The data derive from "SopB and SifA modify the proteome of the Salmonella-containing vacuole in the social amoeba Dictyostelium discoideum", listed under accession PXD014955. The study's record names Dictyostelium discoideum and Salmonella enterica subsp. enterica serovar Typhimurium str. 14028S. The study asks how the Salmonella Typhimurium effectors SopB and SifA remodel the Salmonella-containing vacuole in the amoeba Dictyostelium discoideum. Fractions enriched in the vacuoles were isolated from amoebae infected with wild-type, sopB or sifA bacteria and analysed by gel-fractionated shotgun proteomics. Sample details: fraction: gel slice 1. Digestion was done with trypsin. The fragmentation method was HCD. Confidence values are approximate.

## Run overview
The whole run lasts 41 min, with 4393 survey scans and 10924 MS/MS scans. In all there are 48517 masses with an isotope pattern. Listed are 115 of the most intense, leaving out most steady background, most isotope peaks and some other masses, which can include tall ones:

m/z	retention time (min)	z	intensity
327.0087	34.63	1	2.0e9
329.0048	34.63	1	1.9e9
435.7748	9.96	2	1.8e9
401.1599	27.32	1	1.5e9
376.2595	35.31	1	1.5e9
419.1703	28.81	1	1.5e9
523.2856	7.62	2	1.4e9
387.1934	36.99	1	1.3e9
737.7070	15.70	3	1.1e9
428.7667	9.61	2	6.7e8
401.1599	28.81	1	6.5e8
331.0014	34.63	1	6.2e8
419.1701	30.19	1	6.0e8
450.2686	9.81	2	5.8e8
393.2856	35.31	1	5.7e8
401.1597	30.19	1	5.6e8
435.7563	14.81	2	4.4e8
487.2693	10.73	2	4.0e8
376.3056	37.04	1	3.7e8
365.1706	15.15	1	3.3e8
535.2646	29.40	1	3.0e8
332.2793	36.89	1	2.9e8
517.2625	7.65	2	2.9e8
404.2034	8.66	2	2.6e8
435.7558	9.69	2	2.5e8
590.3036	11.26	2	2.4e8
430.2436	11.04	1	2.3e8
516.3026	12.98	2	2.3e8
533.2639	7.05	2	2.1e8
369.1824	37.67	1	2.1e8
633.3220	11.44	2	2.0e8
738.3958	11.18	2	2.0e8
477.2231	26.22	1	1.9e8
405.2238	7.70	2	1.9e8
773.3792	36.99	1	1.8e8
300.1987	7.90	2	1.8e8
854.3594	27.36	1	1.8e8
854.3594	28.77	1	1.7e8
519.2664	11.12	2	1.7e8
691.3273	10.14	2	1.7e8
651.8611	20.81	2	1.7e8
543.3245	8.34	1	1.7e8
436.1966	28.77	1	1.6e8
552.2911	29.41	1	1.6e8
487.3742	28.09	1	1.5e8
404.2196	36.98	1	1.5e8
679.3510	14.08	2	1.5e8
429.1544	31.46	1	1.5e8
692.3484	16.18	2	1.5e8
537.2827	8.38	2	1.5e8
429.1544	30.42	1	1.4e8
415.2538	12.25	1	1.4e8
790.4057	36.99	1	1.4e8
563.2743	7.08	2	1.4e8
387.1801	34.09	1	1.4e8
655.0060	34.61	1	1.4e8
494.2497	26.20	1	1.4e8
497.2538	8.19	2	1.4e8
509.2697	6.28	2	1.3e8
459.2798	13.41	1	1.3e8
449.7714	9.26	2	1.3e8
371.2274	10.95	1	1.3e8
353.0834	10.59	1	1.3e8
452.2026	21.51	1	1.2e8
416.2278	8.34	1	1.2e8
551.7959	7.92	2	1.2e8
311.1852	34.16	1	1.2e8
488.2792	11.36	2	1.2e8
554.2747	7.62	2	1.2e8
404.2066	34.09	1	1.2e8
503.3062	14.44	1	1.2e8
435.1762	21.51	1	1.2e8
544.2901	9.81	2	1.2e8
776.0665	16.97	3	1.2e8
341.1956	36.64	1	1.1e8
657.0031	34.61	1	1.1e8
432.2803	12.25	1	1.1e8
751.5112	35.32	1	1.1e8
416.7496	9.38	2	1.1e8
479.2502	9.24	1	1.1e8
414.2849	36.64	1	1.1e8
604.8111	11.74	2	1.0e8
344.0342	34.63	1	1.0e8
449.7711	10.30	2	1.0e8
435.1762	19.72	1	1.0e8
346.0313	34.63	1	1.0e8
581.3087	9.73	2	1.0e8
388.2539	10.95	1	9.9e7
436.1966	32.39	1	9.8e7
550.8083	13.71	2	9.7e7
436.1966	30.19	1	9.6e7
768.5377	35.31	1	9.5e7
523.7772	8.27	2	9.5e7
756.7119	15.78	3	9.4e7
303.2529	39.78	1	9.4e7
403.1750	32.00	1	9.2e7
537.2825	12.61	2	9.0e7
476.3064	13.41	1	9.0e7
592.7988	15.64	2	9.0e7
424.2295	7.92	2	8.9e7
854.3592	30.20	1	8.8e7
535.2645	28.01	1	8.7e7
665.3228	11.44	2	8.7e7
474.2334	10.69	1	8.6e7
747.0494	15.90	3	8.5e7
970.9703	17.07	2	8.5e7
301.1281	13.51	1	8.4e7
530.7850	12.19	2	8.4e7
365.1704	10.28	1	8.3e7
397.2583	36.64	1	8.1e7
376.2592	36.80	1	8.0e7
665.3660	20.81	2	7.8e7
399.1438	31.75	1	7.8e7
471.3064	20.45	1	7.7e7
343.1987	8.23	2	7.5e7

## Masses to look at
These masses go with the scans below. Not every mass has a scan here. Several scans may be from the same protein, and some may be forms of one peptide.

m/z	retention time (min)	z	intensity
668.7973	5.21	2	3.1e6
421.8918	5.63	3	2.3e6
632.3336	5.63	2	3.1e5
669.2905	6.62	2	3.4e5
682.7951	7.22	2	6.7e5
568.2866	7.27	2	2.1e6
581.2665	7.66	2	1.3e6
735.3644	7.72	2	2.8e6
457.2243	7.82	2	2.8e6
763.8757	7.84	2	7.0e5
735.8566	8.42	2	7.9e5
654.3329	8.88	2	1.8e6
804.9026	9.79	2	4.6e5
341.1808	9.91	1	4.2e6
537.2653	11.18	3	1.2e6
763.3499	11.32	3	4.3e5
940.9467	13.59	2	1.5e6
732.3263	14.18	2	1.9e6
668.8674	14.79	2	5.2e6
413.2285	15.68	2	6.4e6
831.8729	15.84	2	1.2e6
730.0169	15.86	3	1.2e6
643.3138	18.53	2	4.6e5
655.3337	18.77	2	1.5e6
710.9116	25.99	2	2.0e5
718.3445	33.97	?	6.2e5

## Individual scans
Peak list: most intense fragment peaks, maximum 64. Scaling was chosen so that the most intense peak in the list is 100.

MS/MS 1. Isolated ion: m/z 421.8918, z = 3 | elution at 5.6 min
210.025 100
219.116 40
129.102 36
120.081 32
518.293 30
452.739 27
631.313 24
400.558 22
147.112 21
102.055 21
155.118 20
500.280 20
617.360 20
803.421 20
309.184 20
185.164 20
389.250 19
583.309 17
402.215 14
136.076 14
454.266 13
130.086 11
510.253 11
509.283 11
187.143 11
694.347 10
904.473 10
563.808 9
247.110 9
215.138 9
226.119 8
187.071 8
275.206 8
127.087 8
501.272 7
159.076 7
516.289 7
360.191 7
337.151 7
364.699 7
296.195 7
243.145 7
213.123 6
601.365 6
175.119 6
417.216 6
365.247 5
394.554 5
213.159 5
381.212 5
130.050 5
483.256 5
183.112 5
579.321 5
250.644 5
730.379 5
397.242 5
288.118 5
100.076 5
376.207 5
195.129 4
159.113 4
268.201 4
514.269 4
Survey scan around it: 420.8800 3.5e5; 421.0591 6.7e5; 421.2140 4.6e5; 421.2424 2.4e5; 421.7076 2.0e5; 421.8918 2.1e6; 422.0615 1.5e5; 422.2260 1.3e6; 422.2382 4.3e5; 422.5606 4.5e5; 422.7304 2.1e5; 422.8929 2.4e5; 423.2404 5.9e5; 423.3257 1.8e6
Fragment ions: 102.055 (imm. E); 129.102 (y1-H2O+); 130.086 (y1-NH3+); 147.112 (y1+); 183.112 (b2-CH4SO+); 195.129 (y3++); 219.116 (a2+); 247.110 (b2+); 250.644 (y4-H2O++); 275.206 (y2+); 288.118 (TGE internal); 296.195 (b3-CH4SO+); 309.184 (y5++); 360.191 (b3+); 364.699 (y6-H2O++); 389.250 (y3+); 397.242 (b4-CH4SO+); 400.558 (p-CH4SO+++); 402.215 (y7++); 452.739 (y8++); 454.266 (b5-CH4SO+); 500.280 (y4-H2O+); 509.283 (y9++); 518.293 (y4+); 583.309 (b6-CH4SO+); 617.360 (y5+); 803.421 (y7+); 904.473 (y8+)
Sequence: M(ox)VLTGEVENKK (99%)
Source protein: Uncharacterized protein (DDB_G0271894, Q86I87)

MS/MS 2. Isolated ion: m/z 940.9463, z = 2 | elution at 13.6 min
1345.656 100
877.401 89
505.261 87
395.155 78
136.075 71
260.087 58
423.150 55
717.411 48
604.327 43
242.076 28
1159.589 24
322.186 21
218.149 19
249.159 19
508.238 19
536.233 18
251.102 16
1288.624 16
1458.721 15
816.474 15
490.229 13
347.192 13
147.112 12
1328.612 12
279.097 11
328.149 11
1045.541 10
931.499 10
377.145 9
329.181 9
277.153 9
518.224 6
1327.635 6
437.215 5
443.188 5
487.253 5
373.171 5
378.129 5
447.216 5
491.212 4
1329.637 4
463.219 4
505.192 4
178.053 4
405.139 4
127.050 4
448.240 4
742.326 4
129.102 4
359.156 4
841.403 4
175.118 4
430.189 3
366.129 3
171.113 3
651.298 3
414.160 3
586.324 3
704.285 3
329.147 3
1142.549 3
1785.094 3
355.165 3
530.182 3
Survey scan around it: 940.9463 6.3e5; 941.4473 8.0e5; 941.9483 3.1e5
Fragment ions: 127.050 (b2-H2O+); 129.102 (y1-H2O+); 136.075 (imm. Y); 147.112 (y1+); 171.113 (IG internal); 218.149 (y2+); 242.076 (b3-H2O+); 249.159 (YI-CO internal); 251.102 (DY-CO internal); 260.087 (b3+); 277.153 (YI internal); 279.097 (DY internal); 329.147 (NDV internal); 329.181 (y3-H2O+); 347.192 (y3+); 359.156 (GTEA internal); 366.129 (SDY internal); 395.155 (a4+); 405.139 (b4-H2O+); 423.150 (b4+); 443.188 (NNDV internal); 448.240 (y4+); 463.219 (YIGE internal); 487.253 (y5-H2O+); 505.261 (y5+); 508.238 (a5+); 518.224 (b5-H2O+); 536.233 (b5+); 586.324 (y6-H2O+); 604.327 (y6+); 704.285 (b7-H2O+); 717.411 (y7+); 816.474 (y8+); 931.499 (y9+); 1045.541 (y10+); 1142.549 (y11-NH3+); 1159.589 (y11+); 1288.624 (y12+); 1327.635 (y13-H2O+); 1328.612 (y13-NH3+); 1345.656 (y13+); 1458.721 (y14+)
Sequence: GSDYIGENNDVLVGTEAK (99%)
Source protein: Uncharacterized protein (DDB_G0271894, Q86I87)

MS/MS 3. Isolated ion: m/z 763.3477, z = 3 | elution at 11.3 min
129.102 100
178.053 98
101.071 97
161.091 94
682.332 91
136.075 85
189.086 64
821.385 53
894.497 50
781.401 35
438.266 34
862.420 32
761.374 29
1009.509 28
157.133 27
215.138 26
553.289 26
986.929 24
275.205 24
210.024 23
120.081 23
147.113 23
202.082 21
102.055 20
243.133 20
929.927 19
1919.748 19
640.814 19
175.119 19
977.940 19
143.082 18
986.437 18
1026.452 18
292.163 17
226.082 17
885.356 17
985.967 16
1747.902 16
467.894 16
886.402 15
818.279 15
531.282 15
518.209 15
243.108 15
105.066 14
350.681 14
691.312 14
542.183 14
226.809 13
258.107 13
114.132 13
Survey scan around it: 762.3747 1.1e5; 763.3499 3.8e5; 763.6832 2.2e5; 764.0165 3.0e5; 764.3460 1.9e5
Fragment ions: none made
Sequence: no reliable match

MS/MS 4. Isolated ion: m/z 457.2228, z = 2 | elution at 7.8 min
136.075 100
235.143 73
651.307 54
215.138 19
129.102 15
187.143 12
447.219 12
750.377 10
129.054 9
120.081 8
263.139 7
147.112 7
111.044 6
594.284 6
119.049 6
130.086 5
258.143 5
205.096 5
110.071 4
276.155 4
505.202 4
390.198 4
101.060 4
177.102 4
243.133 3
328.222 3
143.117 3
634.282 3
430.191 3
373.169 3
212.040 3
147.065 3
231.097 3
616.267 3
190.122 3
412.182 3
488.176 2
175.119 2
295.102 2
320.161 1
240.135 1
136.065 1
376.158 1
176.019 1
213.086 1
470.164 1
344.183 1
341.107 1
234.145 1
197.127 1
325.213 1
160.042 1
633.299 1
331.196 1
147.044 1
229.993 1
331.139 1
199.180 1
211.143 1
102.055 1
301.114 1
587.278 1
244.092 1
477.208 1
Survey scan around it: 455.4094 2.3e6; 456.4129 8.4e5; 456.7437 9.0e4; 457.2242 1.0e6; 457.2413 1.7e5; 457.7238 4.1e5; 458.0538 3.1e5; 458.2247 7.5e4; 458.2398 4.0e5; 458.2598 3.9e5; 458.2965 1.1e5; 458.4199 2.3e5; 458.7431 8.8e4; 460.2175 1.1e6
Fragment ions: 102.055 (imm. E); 120.081 (imm. F); 129.102 (y1-H2O+); 130.086 (y1-NH3+); 136.075 (imm. Y); 147.112 (y1+); 177.102 (GF-CO internal); 205.096 (GF internal); 235.143 (a2+); 244.092 (NE internal); 258.143 (y2-H2O+); 263.139 (b2+); 276.155 (y2+); 301.114 (GNE internal); 320.161 (b3+); 373.169 (y3-NH3+); 376.158 (GFGN internal); 390.198 (y3+); 430.191 (y4-NH3+); 447.219 (y4+); 594.284 (y5+); 633.299 (y6-H2O+); 634.282 (y6-NH3+); 651.307 (y6+); 750.377 (y7+)
Sequence: YVGFGNEK (99%)
Source protein: DUF4282 domain-containing protein (DDB_G0278831, Q54XN5)

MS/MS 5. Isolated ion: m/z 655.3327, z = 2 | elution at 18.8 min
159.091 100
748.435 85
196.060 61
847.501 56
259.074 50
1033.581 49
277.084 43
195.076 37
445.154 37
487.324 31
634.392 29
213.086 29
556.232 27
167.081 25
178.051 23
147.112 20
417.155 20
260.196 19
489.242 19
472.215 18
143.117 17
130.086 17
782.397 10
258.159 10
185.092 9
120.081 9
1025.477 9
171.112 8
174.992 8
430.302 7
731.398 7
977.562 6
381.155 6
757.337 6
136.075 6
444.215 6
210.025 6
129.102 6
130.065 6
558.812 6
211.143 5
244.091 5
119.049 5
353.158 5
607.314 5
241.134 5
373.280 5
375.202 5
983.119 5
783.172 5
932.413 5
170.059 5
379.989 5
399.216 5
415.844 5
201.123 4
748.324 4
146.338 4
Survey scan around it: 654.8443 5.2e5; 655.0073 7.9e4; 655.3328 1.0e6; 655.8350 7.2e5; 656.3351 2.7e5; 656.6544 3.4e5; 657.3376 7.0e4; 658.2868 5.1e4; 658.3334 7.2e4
Fragment ions: 120.081 (imm. F); 129.102 (y1-H2O+); 130.086 (y1-NH3+); 143.117 (GL-CO internal); 147.112 (y1+); 159.091 (imm. W); 171.112 (GL internal); 213.086 (b2-CH4SO+); 259.074 (b2-H2O+); 260.196 (y2+); 277.084 (b2+); 373.280 (y3+); 375.202 (FGGL internal); 430.302 (y4+); 445.154 (b3-H2O+); 487.324 (y5+); 634.392 (y6+); 748.435 (y7+); 847.501 (y8+); 1033.581 (y9+)
Sequence: EM(ox)WVNFGGLIK (99%)
Source protein: Autophagy-related protein 27 (DDB_G0292610, Q54CZ8)

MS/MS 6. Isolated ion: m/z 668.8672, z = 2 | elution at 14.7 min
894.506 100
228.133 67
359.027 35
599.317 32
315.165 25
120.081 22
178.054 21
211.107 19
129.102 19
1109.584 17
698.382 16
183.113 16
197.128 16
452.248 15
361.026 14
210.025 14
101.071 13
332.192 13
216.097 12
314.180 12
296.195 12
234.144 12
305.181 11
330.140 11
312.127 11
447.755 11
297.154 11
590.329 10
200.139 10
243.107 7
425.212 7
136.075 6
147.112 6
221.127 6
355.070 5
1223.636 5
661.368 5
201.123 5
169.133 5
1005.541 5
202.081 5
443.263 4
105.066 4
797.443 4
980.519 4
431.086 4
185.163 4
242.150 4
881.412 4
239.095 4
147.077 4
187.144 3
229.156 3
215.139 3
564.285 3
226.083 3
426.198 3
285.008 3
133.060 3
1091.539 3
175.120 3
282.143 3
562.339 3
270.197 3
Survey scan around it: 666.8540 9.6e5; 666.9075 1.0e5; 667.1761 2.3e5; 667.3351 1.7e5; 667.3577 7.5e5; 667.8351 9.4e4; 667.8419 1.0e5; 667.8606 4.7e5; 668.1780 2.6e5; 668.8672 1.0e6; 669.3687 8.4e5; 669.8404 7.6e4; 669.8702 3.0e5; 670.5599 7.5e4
Fragment ions: 101.071 (imm. Q); 120.081 (imm. F); 129.102 (y1-H2O+); 147.112 (y1+); 169.133 (PV-CO internal); 197.128 (PV internal); 200.139 (a2+); 202.081 (NS internal); 211.107 (b2-NH3+); 216.097 (SQ internal); 228.133 (b2+); 234.144 (y2+); 296.195 (PVV internal); 297.154 (b3-H2O+); 305.181 (y3+); 312.127 (NSQ-H2O internal); 315.165 (b3+); 330.140 (NSQ internal); 425.212 (b4-H2O+); 426.198 (b4-NH3+); 443.263 (PVVF internal); 447.755 (y8++); 452.248 (y4+); 590.329 (PVVFF internal); 599.317 (y5+); 661.368 (PVVFFA internal); 698.382 (y6+); 797.443 (y7+); 894.506 (y8+); 1005.541 (y9-NH3+); 1109.584 (y10+); 1223.636 (y11+)
Sequence: INSQPVVFFASK (99%)
Source protein: Uncharacterized protein (DDB_G0271894, Q86I87)

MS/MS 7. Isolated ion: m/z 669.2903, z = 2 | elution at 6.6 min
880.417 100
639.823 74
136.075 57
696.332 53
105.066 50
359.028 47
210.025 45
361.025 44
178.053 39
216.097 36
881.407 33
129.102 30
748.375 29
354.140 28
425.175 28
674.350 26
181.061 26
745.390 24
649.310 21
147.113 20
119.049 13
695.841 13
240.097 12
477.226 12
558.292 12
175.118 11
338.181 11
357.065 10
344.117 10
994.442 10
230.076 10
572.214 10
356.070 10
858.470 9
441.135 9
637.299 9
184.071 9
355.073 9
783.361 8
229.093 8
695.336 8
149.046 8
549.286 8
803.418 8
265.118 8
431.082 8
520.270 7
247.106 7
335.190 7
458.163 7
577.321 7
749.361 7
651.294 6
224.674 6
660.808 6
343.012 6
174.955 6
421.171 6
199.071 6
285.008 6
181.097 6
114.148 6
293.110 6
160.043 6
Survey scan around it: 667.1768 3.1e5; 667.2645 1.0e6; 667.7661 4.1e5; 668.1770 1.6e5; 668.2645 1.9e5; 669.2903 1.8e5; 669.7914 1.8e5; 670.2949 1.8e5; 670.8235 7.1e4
Fragment ions: 136.075 (imm. Y); 175.118 (y1+); 230.076 (b2+); 344.117 (b3+); 441.135 (b4-NH3+); 458.163 (b4+); 696.332 (y6+); 783.361 (y7+); 880.417 (y8+); 994.442 (y9+)
Sequence: NN(deam)NNPSPYSSSR (70%); or N(deam)NNNPSPYSSSR (25%)
Source protein: Cyclic AMP receptor 1 (carA-1, P13773)

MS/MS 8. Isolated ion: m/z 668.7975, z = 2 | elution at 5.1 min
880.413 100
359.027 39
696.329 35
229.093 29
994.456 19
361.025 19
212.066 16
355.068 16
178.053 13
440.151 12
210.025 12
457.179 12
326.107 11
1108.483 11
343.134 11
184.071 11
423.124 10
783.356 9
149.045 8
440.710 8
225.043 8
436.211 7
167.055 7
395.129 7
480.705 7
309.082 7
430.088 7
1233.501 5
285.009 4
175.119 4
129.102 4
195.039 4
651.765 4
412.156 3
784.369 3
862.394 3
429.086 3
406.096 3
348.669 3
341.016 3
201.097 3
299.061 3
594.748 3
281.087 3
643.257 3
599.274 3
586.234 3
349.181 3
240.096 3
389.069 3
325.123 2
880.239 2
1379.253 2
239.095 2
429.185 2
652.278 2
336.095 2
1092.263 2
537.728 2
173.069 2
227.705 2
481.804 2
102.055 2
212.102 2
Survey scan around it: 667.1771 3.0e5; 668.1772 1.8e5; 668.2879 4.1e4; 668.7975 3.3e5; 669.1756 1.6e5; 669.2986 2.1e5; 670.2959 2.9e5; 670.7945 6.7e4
Fragment ions: 175.119 (y1+); 201.097 (a2+); 212.066 (b2-NH3+); 212.102 (NP internal); 229.093 (b2+); 325.123 (b3-H2O+); 326.107 (b3-NH3+); 343.134 (b3+); 348.669 (y6++); 349.181 (y3+); 429.185 (a4+); 436.211 (y4+); 440.151 (b4-NH3+); 440.710 (y8++); 457.179 (b4+); 599.274 (y5+); 696.329 (y6+); 783.356 (y7+); 862.394 (y8-H2O+); 880.413 (y8+); 994.456 (y9+); 1108.483 (y10+)
Sequence: NNNNPSPYSSSR (99%)
Source protein: Cyclic AMP receptor 1 (carA-1, P13773)

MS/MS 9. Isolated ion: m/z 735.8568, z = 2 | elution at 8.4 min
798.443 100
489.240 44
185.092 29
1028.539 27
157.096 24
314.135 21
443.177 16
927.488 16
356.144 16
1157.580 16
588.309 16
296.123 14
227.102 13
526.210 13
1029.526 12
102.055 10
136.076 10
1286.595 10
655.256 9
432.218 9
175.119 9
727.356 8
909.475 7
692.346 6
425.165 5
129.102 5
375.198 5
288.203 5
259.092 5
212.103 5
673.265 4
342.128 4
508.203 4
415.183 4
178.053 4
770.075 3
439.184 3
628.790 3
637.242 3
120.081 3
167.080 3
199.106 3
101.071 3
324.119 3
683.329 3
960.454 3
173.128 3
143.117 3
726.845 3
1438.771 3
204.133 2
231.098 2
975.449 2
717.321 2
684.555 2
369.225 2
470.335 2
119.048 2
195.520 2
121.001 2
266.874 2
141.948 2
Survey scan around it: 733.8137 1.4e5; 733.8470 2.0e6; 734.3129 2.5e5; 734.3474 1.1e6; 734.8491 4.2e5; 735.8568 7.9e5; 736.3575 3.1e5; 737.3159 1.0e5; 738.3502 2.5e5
Fragment ions: 102.055 (imm. E); 129.102 (y1-H2O+); 157.096 (a2+); 167.080 (b2-H2O+); 185.092 (b2+); 199.106 (PE-CO internal); 204.133 (y2+); 227.102 (PE internal); 231.098 (ET internal); 259.092 (EE internal); 296.123 (b3-H2O+); 314.135 (b3+); 356.144 (PEE internal); 375.198 (y5+); 415.183 (a4+); 425.165 (b4-H2O+); 432.218 (y6+); 443.177 (b4+); 489.240 (y7+); 526.210 (b5-H2O+); 588.309 (y8+); 655.256 (b6-H2O+); 673.265 (b6+); 683.329 (y15-H2O++); 692.346 (y15++); 726.845 (p-H2O++); 798.443 (y10+); 927.488 (y11+); 1028.539 (y12+); 1157.580 (y13+)
Sequence: SPEETQ(deam)PLVGGGGGGK (99%)
Source protein: Uncharacterized protein (DDB_G0271894, Q86I87)

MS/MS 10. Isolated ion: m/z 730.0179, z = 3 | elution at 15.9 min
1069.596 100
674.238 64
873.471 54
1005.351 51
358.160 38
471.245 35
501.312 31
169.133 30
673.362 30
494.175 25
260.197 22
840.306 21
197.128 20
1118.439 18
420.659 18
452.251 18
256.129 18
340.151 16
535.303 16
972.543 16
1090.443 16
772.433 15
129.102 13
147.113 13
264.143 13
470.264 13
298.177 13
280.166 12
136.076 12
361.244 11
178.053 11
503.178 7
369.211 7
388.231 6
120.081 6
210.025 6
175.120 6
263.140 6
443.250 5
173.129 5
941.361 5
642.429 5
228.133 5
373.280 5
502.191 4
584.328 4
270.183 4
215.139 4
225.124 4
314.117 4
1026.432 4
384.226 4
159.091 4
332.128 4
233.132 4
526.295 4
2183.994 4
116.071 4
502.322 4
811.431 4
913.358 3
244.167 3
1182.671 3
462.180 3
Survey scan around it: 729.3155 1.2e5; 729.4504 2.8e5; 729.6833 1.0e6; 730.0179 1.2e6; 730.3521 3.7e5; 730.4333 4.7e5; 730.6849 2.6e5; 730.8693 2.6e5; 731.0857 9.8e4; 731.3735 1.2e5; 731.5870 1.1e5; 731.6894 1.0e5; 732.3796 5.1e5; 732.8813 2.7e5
Fragment ions: 169.133 (PV-CO internal); 175.120 (y1+); 197.128 (PV internal); 228.133 (LGG internal); 280.166 (PVT-H2O internal); 298.177 (PVT internal); 314.117 (PSM(ox)-H2O internal); 332.128 (PSM(ox) internal); 388.231 (y4+); 420.659 (b8-H2O++); 494.175 (b9-H2O++); 501.312 (y5+); 502.191 (b4+); 503.178 (b9++); 526.295 (y11-H2O++); 535.303 (y11++); 673.362 (y7+); 674.238 (b6+); 772.433 (y8+); 840.306 (b8-H2O+); 873.471 (y9+); 941.361 (b9-CH4SO+); 972.543 (y10+); 1005.351 (b9+); 1069.596 (y11+); 1090.443 (a10+); 1118.439 (b10+); 1182.671 (y12+)
Sequence: DRDDGDPSM(ox)IPVTVGDLGGVR picked at isotope +1 (99%)
Source protein: Uncharacterized protein (DDB_G0271894, Q86I87)

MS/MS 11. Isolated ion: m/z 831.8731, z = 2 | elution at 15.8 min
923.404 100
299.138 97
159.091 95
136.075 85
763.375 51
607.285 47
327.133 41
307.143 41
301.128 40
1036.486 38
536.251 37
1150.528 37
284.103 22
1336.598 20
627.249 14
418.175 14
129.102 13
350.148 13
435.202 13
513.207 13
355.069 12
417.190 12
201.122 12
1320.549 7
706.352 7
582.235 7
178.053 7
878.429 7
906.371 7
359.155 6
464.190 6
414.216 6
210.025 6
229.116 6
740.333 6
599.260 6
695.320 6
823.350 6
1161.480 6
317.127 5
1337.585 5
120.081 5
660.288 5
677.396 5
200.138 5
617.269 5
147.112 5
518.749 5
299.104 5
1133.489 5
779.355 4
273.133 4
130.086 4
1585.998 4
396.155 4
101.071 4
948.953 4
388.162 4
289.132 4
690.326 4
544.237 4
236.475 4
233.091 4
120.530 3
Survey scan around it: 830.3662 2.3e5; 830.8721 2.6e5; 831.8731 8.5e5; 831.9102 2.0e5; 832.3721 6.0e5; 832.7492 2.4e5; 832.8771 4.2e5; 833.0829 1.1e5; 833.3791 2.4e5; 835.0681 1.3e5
Fragment ions: 101.071 (imm. Q); 129.102 (y1-H2O+); 130.086 (y1-NH3+); 136.075 (imm. Y); 147.112 (y1+); 159.091 (imm. W); 273.133 (WN-CO internal); 289.132 (y2-H2O+); 299.138 (a2+); 301.128 (WN internal); 307.143 (y2+); 317.127 (C(cam)GV internal); 327.133 (b2+); 350.148 (YW internal); 388.162 (NIC(cam) internal); 417.190 (y3-H2O+); 418.175 (y3-NH3+); 435.202 (y3+); 464.190 (YWN internal); 513.207 (b3+); 518.749 (y9++); 536.251 (y4+); 599.260 (a4+); 607.285 (y5+); 627.249 (b4+); 660.288 (y11-NH3++); 706.352 (y6+); 740.333 (b5+); 763.375 (y7+); 823.350 (p-NH3++); 906.371 (y8-NH3+); 923.404 (y8+); 1036.486 (y9+); 1150.528 (y10+); 1336.598 (y11+)
Sequence: YYWNIC(cam)GVATQC(cam)K (99%)
Source protein: Autophagy-related protein 27 (DDB_G0292610, Q54CZ8)

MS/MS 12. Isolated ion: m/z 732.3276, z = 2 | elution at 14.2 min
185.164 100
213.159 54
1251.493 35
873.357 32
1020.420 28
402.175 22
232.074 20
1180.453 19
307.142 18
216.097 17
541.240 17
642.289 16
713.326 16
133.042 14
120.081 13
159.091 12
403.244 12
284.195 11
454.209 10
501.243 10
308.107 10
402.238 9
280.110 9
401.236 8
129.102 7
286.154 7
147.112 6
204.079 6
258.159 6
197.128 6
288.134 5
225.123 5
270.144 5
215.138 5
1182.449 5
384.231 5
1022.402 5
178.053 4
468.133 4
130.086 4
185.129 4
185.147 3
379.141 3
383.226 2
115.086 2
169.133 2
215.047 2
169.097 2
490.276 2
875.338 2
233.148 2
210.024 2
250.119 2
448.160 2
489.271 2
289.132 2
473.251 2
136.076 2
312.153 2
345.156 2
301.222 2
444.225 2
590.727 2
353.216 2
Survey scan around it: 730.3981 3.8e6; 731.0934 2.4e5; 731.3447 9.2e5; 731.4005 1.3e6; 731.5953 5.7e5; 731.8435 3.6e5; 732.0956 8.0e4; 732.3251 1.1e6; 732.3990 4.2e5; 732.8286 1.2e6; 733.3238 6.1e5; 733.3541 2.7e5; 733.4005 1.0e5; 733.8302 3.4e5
Fragment ions: 120.081 (imm. F); 129.102 (y1-H2O+); 130.086 (y1-NH3+); 133.042 (imm. C(cam)); 147.112 (y1+); 185.129 (IA internal); 185.164 (a2+); 204.079 (AC(cam)-CO internal); 213.159 (b2+); 232.074 (AC(cam) internal); 280.110 (C(cam)F-CO internal); 284.195 (b3+); 289.132 (y2-H2O+); 307.142 (y2+); 308.107 (C(cam)F internal); 345.156 (IAC(cam) internal); 379.141 (AC(cam)F internal); 444.225 (b4+); 454.209 (y3+); 468.133 (C(cam)FC(cam) internal); 541.240 (y4+); 590.727 (y9++); 642.289 (y5+); 713.326 (y6+); 873.357 (y7+); 1020.420 (y8+); 1180.453 (y9+); 1251.493 (y10+)
Sequence: VIAC(cam)FC(cam)ATSFC(cam)K (99%)
Source protein: Cyclic AMP receptor 1 (carA-1, P13773)

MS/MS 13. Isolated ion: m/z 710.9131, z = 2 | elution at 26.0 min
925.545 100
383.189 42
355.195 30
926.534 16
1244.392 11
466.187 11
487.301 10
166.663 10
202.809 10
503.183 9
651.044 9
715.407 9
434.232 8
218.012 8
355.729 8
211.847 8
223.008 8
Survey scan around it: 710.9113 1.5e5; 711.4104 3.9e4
Fragment ions: 355.195 (a4+); 383.189 (b4+); 487.301 (y4+); 715.407 (y6+); 925.545 (y8+)
Sequence: (pyro)-QSALIPLLDLAQR (75%)
Source protein: NADH dehydrogenase [ubiquinone] flavoprotein 2, mitochondrial (ndufv2, Q54F10), if the peptide is right

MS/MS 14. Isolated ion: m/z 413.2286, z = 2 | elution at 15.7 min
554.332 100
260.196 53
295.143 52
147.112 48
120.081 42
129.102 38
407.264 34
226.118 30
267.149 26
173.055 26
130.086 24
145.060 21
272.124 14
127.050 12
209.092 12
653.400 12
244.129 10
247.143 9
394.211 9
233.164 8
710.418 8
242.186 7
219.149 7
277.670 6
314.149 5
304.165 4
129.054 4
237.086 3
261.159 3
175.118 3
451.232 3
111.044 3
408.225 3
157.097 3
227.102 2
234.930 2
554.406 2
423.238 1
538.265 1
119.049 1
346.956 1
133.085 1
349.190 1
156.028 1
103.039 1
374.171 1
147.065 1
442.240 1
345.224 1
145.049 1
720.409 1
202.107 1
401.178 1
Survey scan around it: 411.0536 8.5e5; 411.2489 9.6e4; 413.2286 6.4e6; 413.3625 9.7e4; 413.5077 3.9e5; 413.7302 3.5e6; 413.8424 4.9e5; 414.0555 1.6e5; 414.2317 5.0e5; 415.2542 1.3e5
Fragment ions: 120.081 (imm. F); 129.102 (y1-H2O+); 130.086 (y1-NH3+); 145.060 (a2+); 147.112 (y1+); 157.097 (GV internal); 173.055 (b2+); 219.149 (VF-CO internal); 233.164 (FI-CO internal); 242.186 (y2-H2O+); 244.129 (a3+); 247.143 (VF internal); 260.196 (y2+); 261.159 (FI internal); 267.149 (FF-CO internal); 272.124 (b3+); 277.670 (y4++); 295.143 (FF internal); 304.165 (GVF internal); 394.211 (VFF internal); 401.178 (b4-H2O+); 407.264 (y3+); 408.225 (FFI internal); 451.232 (GVFF internal); 554.332 (y4+); 653.400 (y5+); 710.418 (y6+)
Sequence: DGVFFIK (99%)
Source protein: Autophagy-related protein 27 (DDB_G0292610, Q54CZ8)

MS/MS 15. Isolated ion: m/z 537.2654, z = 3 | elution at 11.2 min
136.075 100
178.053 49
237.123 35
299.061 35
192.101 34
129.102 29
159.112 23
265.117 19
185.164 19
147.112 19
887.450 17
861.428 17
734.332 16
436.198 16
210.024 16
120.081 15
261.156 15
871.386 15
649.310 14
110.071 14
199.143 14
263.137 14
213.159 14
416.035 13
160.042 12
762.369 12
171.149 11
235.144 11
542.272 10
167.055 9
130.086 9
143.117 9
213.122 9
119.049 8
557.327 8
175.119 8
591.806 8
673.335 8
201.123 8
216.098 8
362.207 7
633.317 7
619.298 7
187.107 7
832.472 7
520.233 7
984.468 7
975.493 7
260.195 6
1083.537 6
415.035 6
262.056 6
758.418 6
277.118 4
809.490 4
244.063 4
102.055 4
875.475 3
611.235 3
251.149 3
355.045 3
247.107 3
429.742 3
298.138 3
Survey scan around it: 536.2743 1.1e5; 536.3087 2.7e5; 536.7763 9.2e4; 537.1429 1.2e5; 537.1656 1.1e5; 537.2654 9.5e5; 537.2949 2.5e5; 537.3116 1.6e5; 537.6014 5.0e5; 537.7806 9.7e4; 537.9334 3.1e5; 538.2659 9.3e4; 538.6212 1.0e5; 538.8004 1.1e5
Fragment ions: 110.071 (imm. H); 129.102 (y1-H2O+); 130.086 (y1-NH3+); 136.075 (imm. Y); 147.112 (y1+); 237.123 (a2+); 247.107 (b2-H2O+); 261.156 (y2+); 265.117 (b2+); 362.207 (YVV internal); 436.198 (y8++); 542.272 (y10++); 591.806 (y11++); 619.298 (y6+); 673.335 (y12++); 734.332 (y7+); 871.386 (y8+); 984.468 (y9+); 1083.537 (y10+)
Sequence: YTYVVIHN(deam)GVSDNK (98%)
Source protein: Cyclic AMP receptor 1 (carA-1, P13773)

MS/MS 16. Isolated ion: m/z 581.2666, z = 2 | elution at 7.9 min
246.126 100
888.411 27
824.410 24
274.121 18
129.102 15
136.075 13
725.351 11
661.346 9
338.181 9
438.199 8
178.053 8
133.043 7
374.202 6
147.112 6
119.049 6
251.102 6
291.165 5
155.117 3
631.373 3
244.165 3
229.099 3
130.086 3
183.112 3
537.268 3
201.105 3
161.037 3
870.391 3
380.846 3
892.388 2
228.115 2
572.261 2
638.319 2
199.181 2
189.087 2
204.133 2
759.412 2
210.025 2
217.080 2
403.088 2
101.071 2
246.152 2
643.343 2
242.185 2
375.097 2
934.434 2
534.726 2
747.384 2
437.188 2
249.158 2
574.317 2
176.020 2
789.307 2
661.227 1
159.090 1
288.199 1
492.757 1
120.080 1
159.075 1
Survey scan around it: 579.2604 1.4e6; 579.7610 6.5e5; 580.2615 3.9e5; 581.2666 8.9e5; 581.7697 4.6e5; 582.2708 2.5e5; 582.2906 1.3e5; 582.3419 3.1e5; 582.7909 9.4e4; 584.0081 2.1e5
Fragment ions: 129.102 (y1-H2O+); 130.086 (y1-NH3+); 133.043 (a1+); 136.075 (imm. Y); 147.112 (y1+); 189.087 (ST internal); 204.133 (y2+); 246.126 (a2+); 251.102 (YS internal); 274.121 (b2+); 291.165 (y3+); 374.202 (y4-CH4SO+); 437.188 (b3+); 438.199 (y4+); 537.268 (y5+); 572.261 (p-H2O++); 574.317 (y6-CH4SO+); 638.319 (y6+); 661.346 (y7-CH4SO+); 725.351 (y7+); 824.410 (y8-CH4SO+); 888.411 (y8+)
Sequence: C(cam)IYSTVM(ox)SGK (99%)
Source protein: Autophagy-related protein 27 (DDB_G0292610, Q54CZ8)

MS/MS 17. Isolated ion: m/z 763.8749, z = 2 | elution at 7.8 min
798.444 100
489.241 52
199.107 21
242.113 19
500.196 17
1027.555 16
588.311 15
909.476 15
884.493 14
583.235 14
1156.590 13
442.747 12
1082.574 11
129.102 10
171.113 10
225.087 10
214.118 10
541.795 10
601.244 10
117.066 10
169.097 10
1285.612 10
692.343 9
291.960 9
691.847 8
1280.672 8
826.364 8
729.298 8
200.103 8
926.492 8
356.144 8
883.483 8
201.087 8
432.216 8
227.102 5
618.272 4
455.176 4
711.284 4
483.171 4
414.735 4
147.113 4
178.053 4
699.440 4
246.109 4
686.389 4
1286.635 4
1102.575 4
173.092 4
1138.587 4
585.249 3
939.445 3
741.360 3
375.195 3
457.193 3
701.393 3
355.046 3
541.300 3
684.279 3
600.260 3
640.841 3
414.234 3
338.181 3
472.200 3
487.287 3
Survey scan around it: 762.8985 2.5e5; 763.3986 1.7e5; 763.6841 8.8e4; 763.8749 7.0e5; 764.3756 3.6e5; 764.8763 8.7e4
Relative to scan 9, the neutral mass is about 56.04 Da heavier. Shared peaks include that scan's y5+, y6+, y7+, y8+ and y10+. Moved by the same mass: scan 9's b6+ to 729.298.
Fragment ions: 117.066 (a1+); 129.102 (y1-H2O+); 147.113 (y1+); 199.107 (PE-CO internal); 214.118 (a2+); 227.102 (PE internal); 242.113 (b2+); 356.144 (PEE internal); 375.195 (y5+); 432.216 (y6+); 457.193 (PEET internal); 472.200 (a4+); 489.241 (y7+); 500.196 (b4+); 583.235 (b5-H2O+); 585.249 (PEETQ internal); 588.311 (y8+); 601.244 (b5+); 691.847 (y15++); 692.343 (y15++ 13C); 701.393 (y9+); 711.284 (b6-H2O+); 729.298 (b6+); 798.444 (y10+); 826.364 (b7+); 909.476 (y11-NH3+); 926.492 (y11+); 939.445 (b8+); 1027.555 (y12+); 1138.587 (y13-H2O+); 1156.590 (y13+)
Sequence: (cam)-SPEETQPLVGGGGGGK (80%)
Source protein: Uncharacterized protein (DDB_G0271894, Q86I87), if the peptide is right

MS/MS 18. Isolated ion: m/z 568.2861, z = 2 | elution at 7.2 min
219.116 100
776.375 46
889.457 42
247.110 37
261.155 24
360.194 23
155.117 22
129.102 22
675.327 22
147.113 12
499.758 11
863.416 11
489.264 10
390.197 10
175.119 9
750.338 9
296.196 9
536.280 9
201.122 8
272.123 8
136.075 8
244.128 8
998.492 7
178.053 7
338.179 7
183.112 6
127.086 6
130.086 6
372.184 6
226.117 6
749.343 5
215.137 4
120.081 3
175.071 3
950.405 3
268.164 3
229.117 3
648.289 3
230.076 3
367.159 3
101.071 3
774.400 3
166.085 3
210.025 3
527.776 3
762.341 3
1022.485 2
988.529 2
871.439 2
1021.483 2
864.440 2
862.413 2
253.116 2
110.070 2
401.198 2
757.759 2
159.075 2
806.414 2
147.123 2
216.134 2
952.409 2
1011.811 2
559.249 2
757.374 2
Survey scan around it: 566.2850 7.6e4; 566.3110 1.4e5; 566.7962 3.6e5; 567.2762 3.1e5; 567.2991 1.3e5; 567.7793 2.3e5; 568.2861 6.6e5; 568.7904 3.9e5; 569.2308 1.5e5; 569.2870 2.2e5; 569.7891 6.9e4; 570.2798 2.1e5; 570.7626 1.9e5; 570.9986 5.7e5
Against scan 1, this peptide measures about 128.10 Da lighter. The peaks in common include scan 1's b2+, b3+ and y1+. Moved by the same mass: scan 1's y3+ to 261.155 (y2+ here), y4+ to 390.197 (y3+ here), y5+ to 489.264 (y4+ here), y7+ to 675.327 (y6+ here), y8+ to 776.375 (y7+ here).
Fragment ions: 129.102 (y1-H2O+); 130.086 (y1-NH3+); 147.113 (y1+); 159.075 (TG internal); 183.112 (b2-CH4SO+); 201.122 (EV-CO internal); 215.137 (LT internal); 219.116 (a2+); 229.117 (EV internal); 244.128 (y2-NH3+); 247.110 (b2+); 261.155 (y2+); 296.196 (b3-CH4SO+); 360.194 (b3+); 372.184 (y3-H2O+); 390.197 (y3+); 401.198 (LTGE internal); 489.264 (y4+); 675.327 (y6+); 776.375 (y7+); 889.457 (y8+); 988.529 (y9+)
Sequence: M(ox)VLTGEVENK (99%)
Source protein: Uncharacterized protein (DDB_G0271894, Q86I87)

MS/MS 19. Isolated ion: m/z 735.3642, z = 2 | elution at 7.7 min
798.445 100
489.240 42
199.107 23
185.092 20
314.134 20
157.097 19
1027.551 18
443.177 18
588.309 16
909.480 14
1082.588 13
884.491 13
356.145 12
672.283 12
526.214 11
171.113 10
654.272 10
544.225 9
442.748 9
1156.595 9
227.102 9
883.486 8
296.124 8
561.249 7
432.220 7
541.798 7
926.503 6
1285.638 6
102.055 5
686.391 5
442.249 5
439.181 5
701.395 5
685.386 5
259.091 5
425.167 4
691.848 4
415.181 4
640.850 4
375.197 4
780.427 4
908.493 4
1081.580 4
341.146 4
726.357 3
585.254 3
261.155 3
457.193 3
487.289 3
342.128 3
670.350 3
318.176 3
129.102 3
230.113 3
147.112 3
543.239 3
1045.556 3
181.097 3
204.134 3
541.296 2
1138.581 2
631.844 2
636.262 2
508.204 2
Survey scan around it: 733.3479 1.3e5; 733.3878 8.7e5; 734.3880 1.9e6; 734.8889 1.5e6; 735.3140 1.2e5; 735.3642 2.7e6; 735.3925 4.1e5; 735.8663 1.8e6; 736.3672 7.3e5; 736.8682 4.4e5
Against scan 9, the neutral mass is about 0.99 Da lighter. The peaks in common include scan 9's b3+, b4+, y2+, y5+, y6+, y7+, y8+ and y10+. Moved by the same mass, divided by the ion's charge: scan 9's b6+ to 672.283, y11+ to 926.503, y12+ to 1027.551, y13+ to 1156.595, y15++ to 691.848.
Fragment ions: 102.055 (imm. E); 129.102 (y1-H2O+); 147.112 (y1+); 157.097 (a2+); 185.092 (b2+); 199.107 (PE-CO internal); 204.134 (y2+); 227.102 (PE internal); 230.113 (TQ internal); 259.091 (EE internal); 261.155 (y3+); 296.124 (b3-H2O+); 314.134 (b3+); 318.176 (y4+); 356.145 (PEE internal); 375.197 (y5+); 415.181 (a4+); 425.167 (b4-H2O+); 432.220 (y6+); 443.177 (b4+); 457.193 (PEET internal); 489.240 (y7+); 526.214 (b5-H2O+); 544.225 (b5+); 585.254 (PEETQ internal); 588.309 (y8+); 654.272 (b6-H2O+); 672.283 (b6+); 691.848 (y15++); 701.395 (y9+); 726.357 (p-H2O++); 798.445 (y10+); 909.480 (y11-NH3+); 926.503 (y11+); 1027.551 (y12+); 1138.581 (y13-H2O+); 1156.595 (y13+); 1285.638 (y14+)
Sequence: SPEETQPLVGGGGGGK (99%)
Source protein: Uncharacterized protein (DDB_G0271894, Q86I87)
Probably co-isolated: STPTPTPTPTPAATK (2+), giving 487.289 (y5+); 685.386 (y7+); 883.486 (y9+); 1081.580 (y11+)

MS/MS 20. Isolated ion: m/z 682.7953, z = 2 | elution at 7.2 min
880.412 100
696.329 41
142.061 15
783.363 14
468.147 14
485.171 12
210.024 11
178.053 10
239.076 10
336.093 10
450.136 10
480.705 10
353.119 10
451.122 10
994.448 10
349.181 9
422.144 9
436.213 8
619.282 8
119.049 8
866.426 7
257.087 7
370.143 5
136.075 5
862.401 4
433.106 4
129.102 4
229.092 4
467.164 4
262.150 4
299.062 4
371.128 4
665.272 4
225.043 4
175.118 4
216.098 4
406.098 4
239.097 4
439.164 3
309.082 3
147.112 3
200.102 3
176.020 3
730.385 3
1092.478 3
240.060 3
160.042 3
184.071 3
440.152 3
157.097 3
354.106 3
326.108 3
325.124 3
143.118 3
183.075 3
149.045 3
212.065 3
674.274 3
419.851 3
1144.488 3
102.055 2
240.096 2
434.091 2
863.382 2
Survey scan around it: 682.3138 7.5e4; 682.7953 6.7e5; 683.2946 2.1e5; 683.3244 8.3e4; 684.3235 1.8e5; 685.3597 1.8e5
Against scan 8, this peptide measures about 28.00 Da heavier. The peaks in common include that scan's y1+, y3+, y4+, y6+, y7+, y8+ and y9+. Moved by the same mass: that scan's b2+ to 257.087, b3+ to 371.128, b4+ to 485.171.
Fragment ions: 136.075 (imm. Y); 175.118 (y1+); 229.092 (a2+); 239.076 (b2-H2O+); 240.060 (b2-NH3+); 257.087 (b2+); 262.150 (y2+); 349.181 (y3+); 353.119 (b3-H2O+); 354.106 (b3-NH3+); 371.128 (b3+); 436.213 (y4+); 467.164 (b4-H2O+); 468.147 (b4-NH3+); 485.171 (b4+); 674.274 (p-NH3++); 696.329 (y6+); 783.363 (y7+); 862.401 (y8-H2O+); 863.382 (y8-NH3+); 880.412 (y8+); 994.448 (y9+)
Sequence: (fo)-NNNNPSPYSSSR (80%)
Source protein: Cyclic AMP receptor 1 (carA-1, P13773), if the peptide is right

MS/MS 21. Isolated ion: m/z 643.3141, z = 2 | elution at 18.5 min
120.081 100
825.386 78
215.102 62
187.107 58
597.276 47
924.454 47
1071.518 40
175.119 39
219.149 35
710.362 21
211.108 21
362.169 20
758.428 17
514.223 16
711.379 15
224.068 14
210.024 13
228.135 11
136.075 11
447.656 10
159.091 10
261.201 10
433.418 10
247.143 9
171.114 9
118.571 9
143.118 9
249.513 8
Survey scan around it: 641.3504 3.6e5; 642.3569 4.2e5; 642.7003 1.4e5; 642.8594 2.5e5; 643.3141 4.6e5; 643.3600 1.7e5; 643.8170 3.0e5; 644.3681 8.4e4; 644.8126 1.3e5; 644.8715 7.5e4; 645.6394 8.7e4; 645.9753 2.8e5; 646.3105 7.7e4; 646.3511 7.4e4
Fragment ions: 120.081 (imm. F); 136.075 (imm. Y); 175.119 (y1+); 187.107 (a2+); 215.102 (b2+); 219.149 (VF-CO internal); 247.143 (VF internal); 362.169 (b3+); 597.276 (y4+); 710.362 (y5+); 825.386 (y6+); 924.454 (y7+); 1071.518 (y8+)
Sequence: DVFVDIVC(cam)YR (99%)
Source protein: 2-oxoglutarate dehydrogenase, mitochondrial (ogdh, Q54JE4)

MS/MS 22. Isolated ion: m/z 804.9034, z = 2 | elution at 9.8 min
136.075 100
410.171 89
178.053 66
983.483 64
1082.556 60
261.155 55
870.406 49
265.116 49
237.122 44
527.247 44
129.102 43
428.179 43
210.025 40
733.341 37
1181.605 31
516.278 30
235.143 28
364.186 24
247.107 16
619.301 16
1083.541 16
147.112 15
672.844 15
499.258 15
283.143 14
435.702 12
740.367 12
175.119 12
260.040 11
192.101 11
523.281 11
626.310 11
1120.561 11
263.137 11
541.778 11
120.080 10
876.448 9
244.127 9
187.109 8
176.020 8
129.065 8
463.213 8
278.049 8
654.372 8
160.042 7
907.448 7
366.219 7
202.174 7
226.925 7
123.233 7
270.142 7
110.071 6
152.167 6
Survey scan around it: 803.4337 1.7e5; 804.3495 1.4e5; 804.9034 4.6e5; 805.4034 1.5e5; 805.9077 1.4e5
Relative to scan 15, this peptide measures about 0.98 Da lighter. The peaks in common include that scan's b2+, y1+, y2+ and y6+. Shifted by that mass, divided by the ion's charge: scan 15's y7+ to 733.341, y8+ to 870.406, y8++ to 435.702, y9+ to 983.483, y10+ to 1082.556.
Fragment ions: 110.071 (imm. H); 129.102 (y1-H2O+); 136.075 (imm. Y); 147.112 (y1+); 235.143 (YV-CO internal); 237.122 (a2+); 244.127 (y2-NH3+); 247.107 (b2-H2O+); 261.155 (y2+); 263.137 (YV internal); 265.116 (b2+); 364.186 (TYV internal); 410.171 (b3-H2O+); 428.179 (b3+); 435.702 (y8++); 463.213 (y4+); 527.247 (b4+); 541.778 (y10++); 619.301 (y6+); 626.310 (b5+); 672.844 (y12++); 733.341 (y7+); 870.406 (y8+); 876.448 (b7+); 983.483 (y9+); 1082.556 (y10+); 1181.605 (y11+)
Sequence: YTYVVIHNGVSDNK (99%)
Source protein: Cyclic AMP receptor 1 (carA-1, P13773)

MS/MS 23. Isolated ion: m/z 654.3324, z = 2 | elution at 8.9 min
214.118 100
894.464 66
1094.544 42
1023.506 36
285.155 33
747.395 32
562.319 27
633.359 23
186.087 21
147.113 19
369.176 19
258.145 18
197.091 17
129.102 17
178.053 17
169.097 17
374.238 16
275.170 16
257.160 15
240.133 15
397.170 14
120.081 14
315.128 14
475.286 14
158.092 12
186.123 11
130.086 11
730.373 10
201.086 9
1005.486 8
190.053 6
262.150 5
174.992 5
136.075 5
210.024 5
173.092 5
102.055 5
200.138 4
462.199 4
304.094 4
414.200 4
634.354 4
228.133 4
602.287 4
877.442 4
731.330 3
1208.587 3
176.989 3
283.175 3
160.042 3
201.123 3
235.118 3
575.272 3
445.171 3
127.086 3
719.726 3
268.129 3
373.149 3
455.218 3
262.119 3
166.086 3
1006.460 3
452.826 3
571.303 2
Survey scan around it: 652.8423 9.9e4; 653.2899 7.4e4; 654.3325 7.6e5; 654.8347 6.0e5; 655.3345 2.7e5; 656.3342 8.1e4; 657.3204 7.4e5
Fragment ions: 102.055 (imm. E); 120.081 (imm. F); 129.102 (y1-H2O+); 130.086 (y1-NH3+); 147.113 (y1+); 158.092 (NA-CO internal); 173.092 (AE-CO internal); 186.087 (NA internal); 186.123 (a2+); 197.091 (b2-NH3+); 200.138 (VQ-CO internal); 201.086 (AE internal); 201.123 (TV internal); 214.118 (b2+); 228.133 (VQ internal); 257.160 (a3+); 258.145 (y2-NH3+); 262.119 (FN internal); 268.129 (b3-NH3+); 275.170 (y2+); 285.155 (b3+); 315.128 (NAE internal); 374.238 (y3+); 397.170 (b4-NH3+); 414.200 (b4+); 462.199 (NAEF internal); 475.286 (y4+); 562.319 (y5+); 633.359 (y6+); 730.373 (y7-NH3+); 747.395 (y7+); 877.442 (y8-NH3+); 894.464 (y8+); 1005.486 (y9-H2O+); 1023.506 (y9+); 1094.544 (y10+); 1208.587 (y11+)
Sequence: VNAEFNASTVQK (99%)
Source protein: Uncharacterized protein (DDB_G0271894, Q86I87)

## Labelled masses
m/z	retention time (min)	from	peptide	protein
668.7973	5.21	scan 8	NNNNPSPYSSSR	carA-1
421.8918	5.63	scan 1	M(ox)VLTGEVENKK	Uncharacterized protein (Q86I87)
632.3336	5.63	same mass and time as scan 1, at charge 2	M(ox)VLTGEVENKK	Uncharacterized protein (Q86I87)
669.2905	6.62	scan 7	NN(deam)NNPSPYSSSR (site uncertain)	carA-1
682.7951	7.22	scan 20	(fo)-NNNNPSPYSSSR (uncertain)	carA-1, if the peptide is right
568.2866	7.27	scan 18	M(ox)VLTGEVENK	Uncharacterized protein (Q86I87)
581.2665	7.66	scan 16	C(cam)IYSTVM(ox)SGK	Autophagy-related protein 27 (Q54CZ8)
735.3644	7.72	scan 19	SPEETQPLVGGGGGGK	Uncharacterized protein (Q86I87)
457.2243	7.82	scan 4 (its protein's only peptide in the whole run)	YVGFGNEK	DUF4282 domain-containing protein (Q54XN5) (rests on one peptide)
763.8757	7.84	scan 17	(cam)-SPEETQPLVGGGGGGK (uncertain)	Uncharacterized protein (Q86I87), if the peptide is right
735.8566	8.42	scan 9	SPEETQ(deam)PLVGGGGGGK	Uncharacterized protein (Q86I87)
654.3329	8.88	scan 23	VNAEFNASTVQK	Uncharacterized protein (Q86I87)
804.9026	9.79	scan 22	YTYVVIHNGVSDNK	carA-1
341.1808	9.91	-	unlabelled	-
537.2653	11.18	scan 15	YTYVVIHN(deam)GVSDNK	carA-1
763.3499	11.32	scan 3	unlabelled	-
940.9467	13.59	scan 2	GSDYIGENNDVLVGTEAK	Uncharacterized protein (Q86I87)
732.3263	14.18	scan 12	VIAC(cam)FC(cam)ATSFC(cam)K	carA-1
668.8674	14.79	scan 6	INSQPVVFFASK	Uncharacterized protein (Q86I87)
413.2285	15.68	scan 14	DGVFFIK	Autophagy-related protein 27 (Q54CZ8)
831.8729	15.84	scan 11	YYWNIC(cam)GVATQC(cam)K	Autophagy-related protein 27 (Q54CZ8)
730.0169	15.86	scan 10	DRDDGDPSM(ox)IPVTVGDLGGVR picked at isotope +1	Uncharacterized protein (Q86I87)
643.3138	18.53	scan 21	DVFVDIVC(cam)YR	ogdh
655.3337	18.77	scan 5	EM(ox)WVNFGGLIK	Autophagy-related protein 27 (Q54CZ8)
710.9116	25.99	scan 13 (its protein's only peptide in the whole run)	(pyro)-QSALIPLLDLAQR (uncertain)	ndufv2, if the peptide is right (rests on one peptide)
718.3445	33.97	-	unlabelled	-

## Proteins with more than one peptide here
- Scans 1, 2, 6, 9, 10, 18, 19 and 23: 7 peptides of Uncharacterized protein (DDB_G0271894, Q86I87). These scans cover residues 4-19, 55-83, 564-575, 633-644 and 663-683 of its 688 residues. Scan 17 may belong here too.
- Scans 5, 11, 14 and 16: 4 peptides of Autophagy-related protein 27 (DDB_G0292610, Q54CZ8). These scans cover residues 58-70, 146-155 and 224-241 of its 255 residues.
- Scans 7, 8, 12, 15 and 22: 3 peptides of Cyclic AMP receptor 1 (carA-1, P13773). These scans cover residues 48-59, 185-198 and 294-305 of its 392 residues. Scan 20 may belong here too.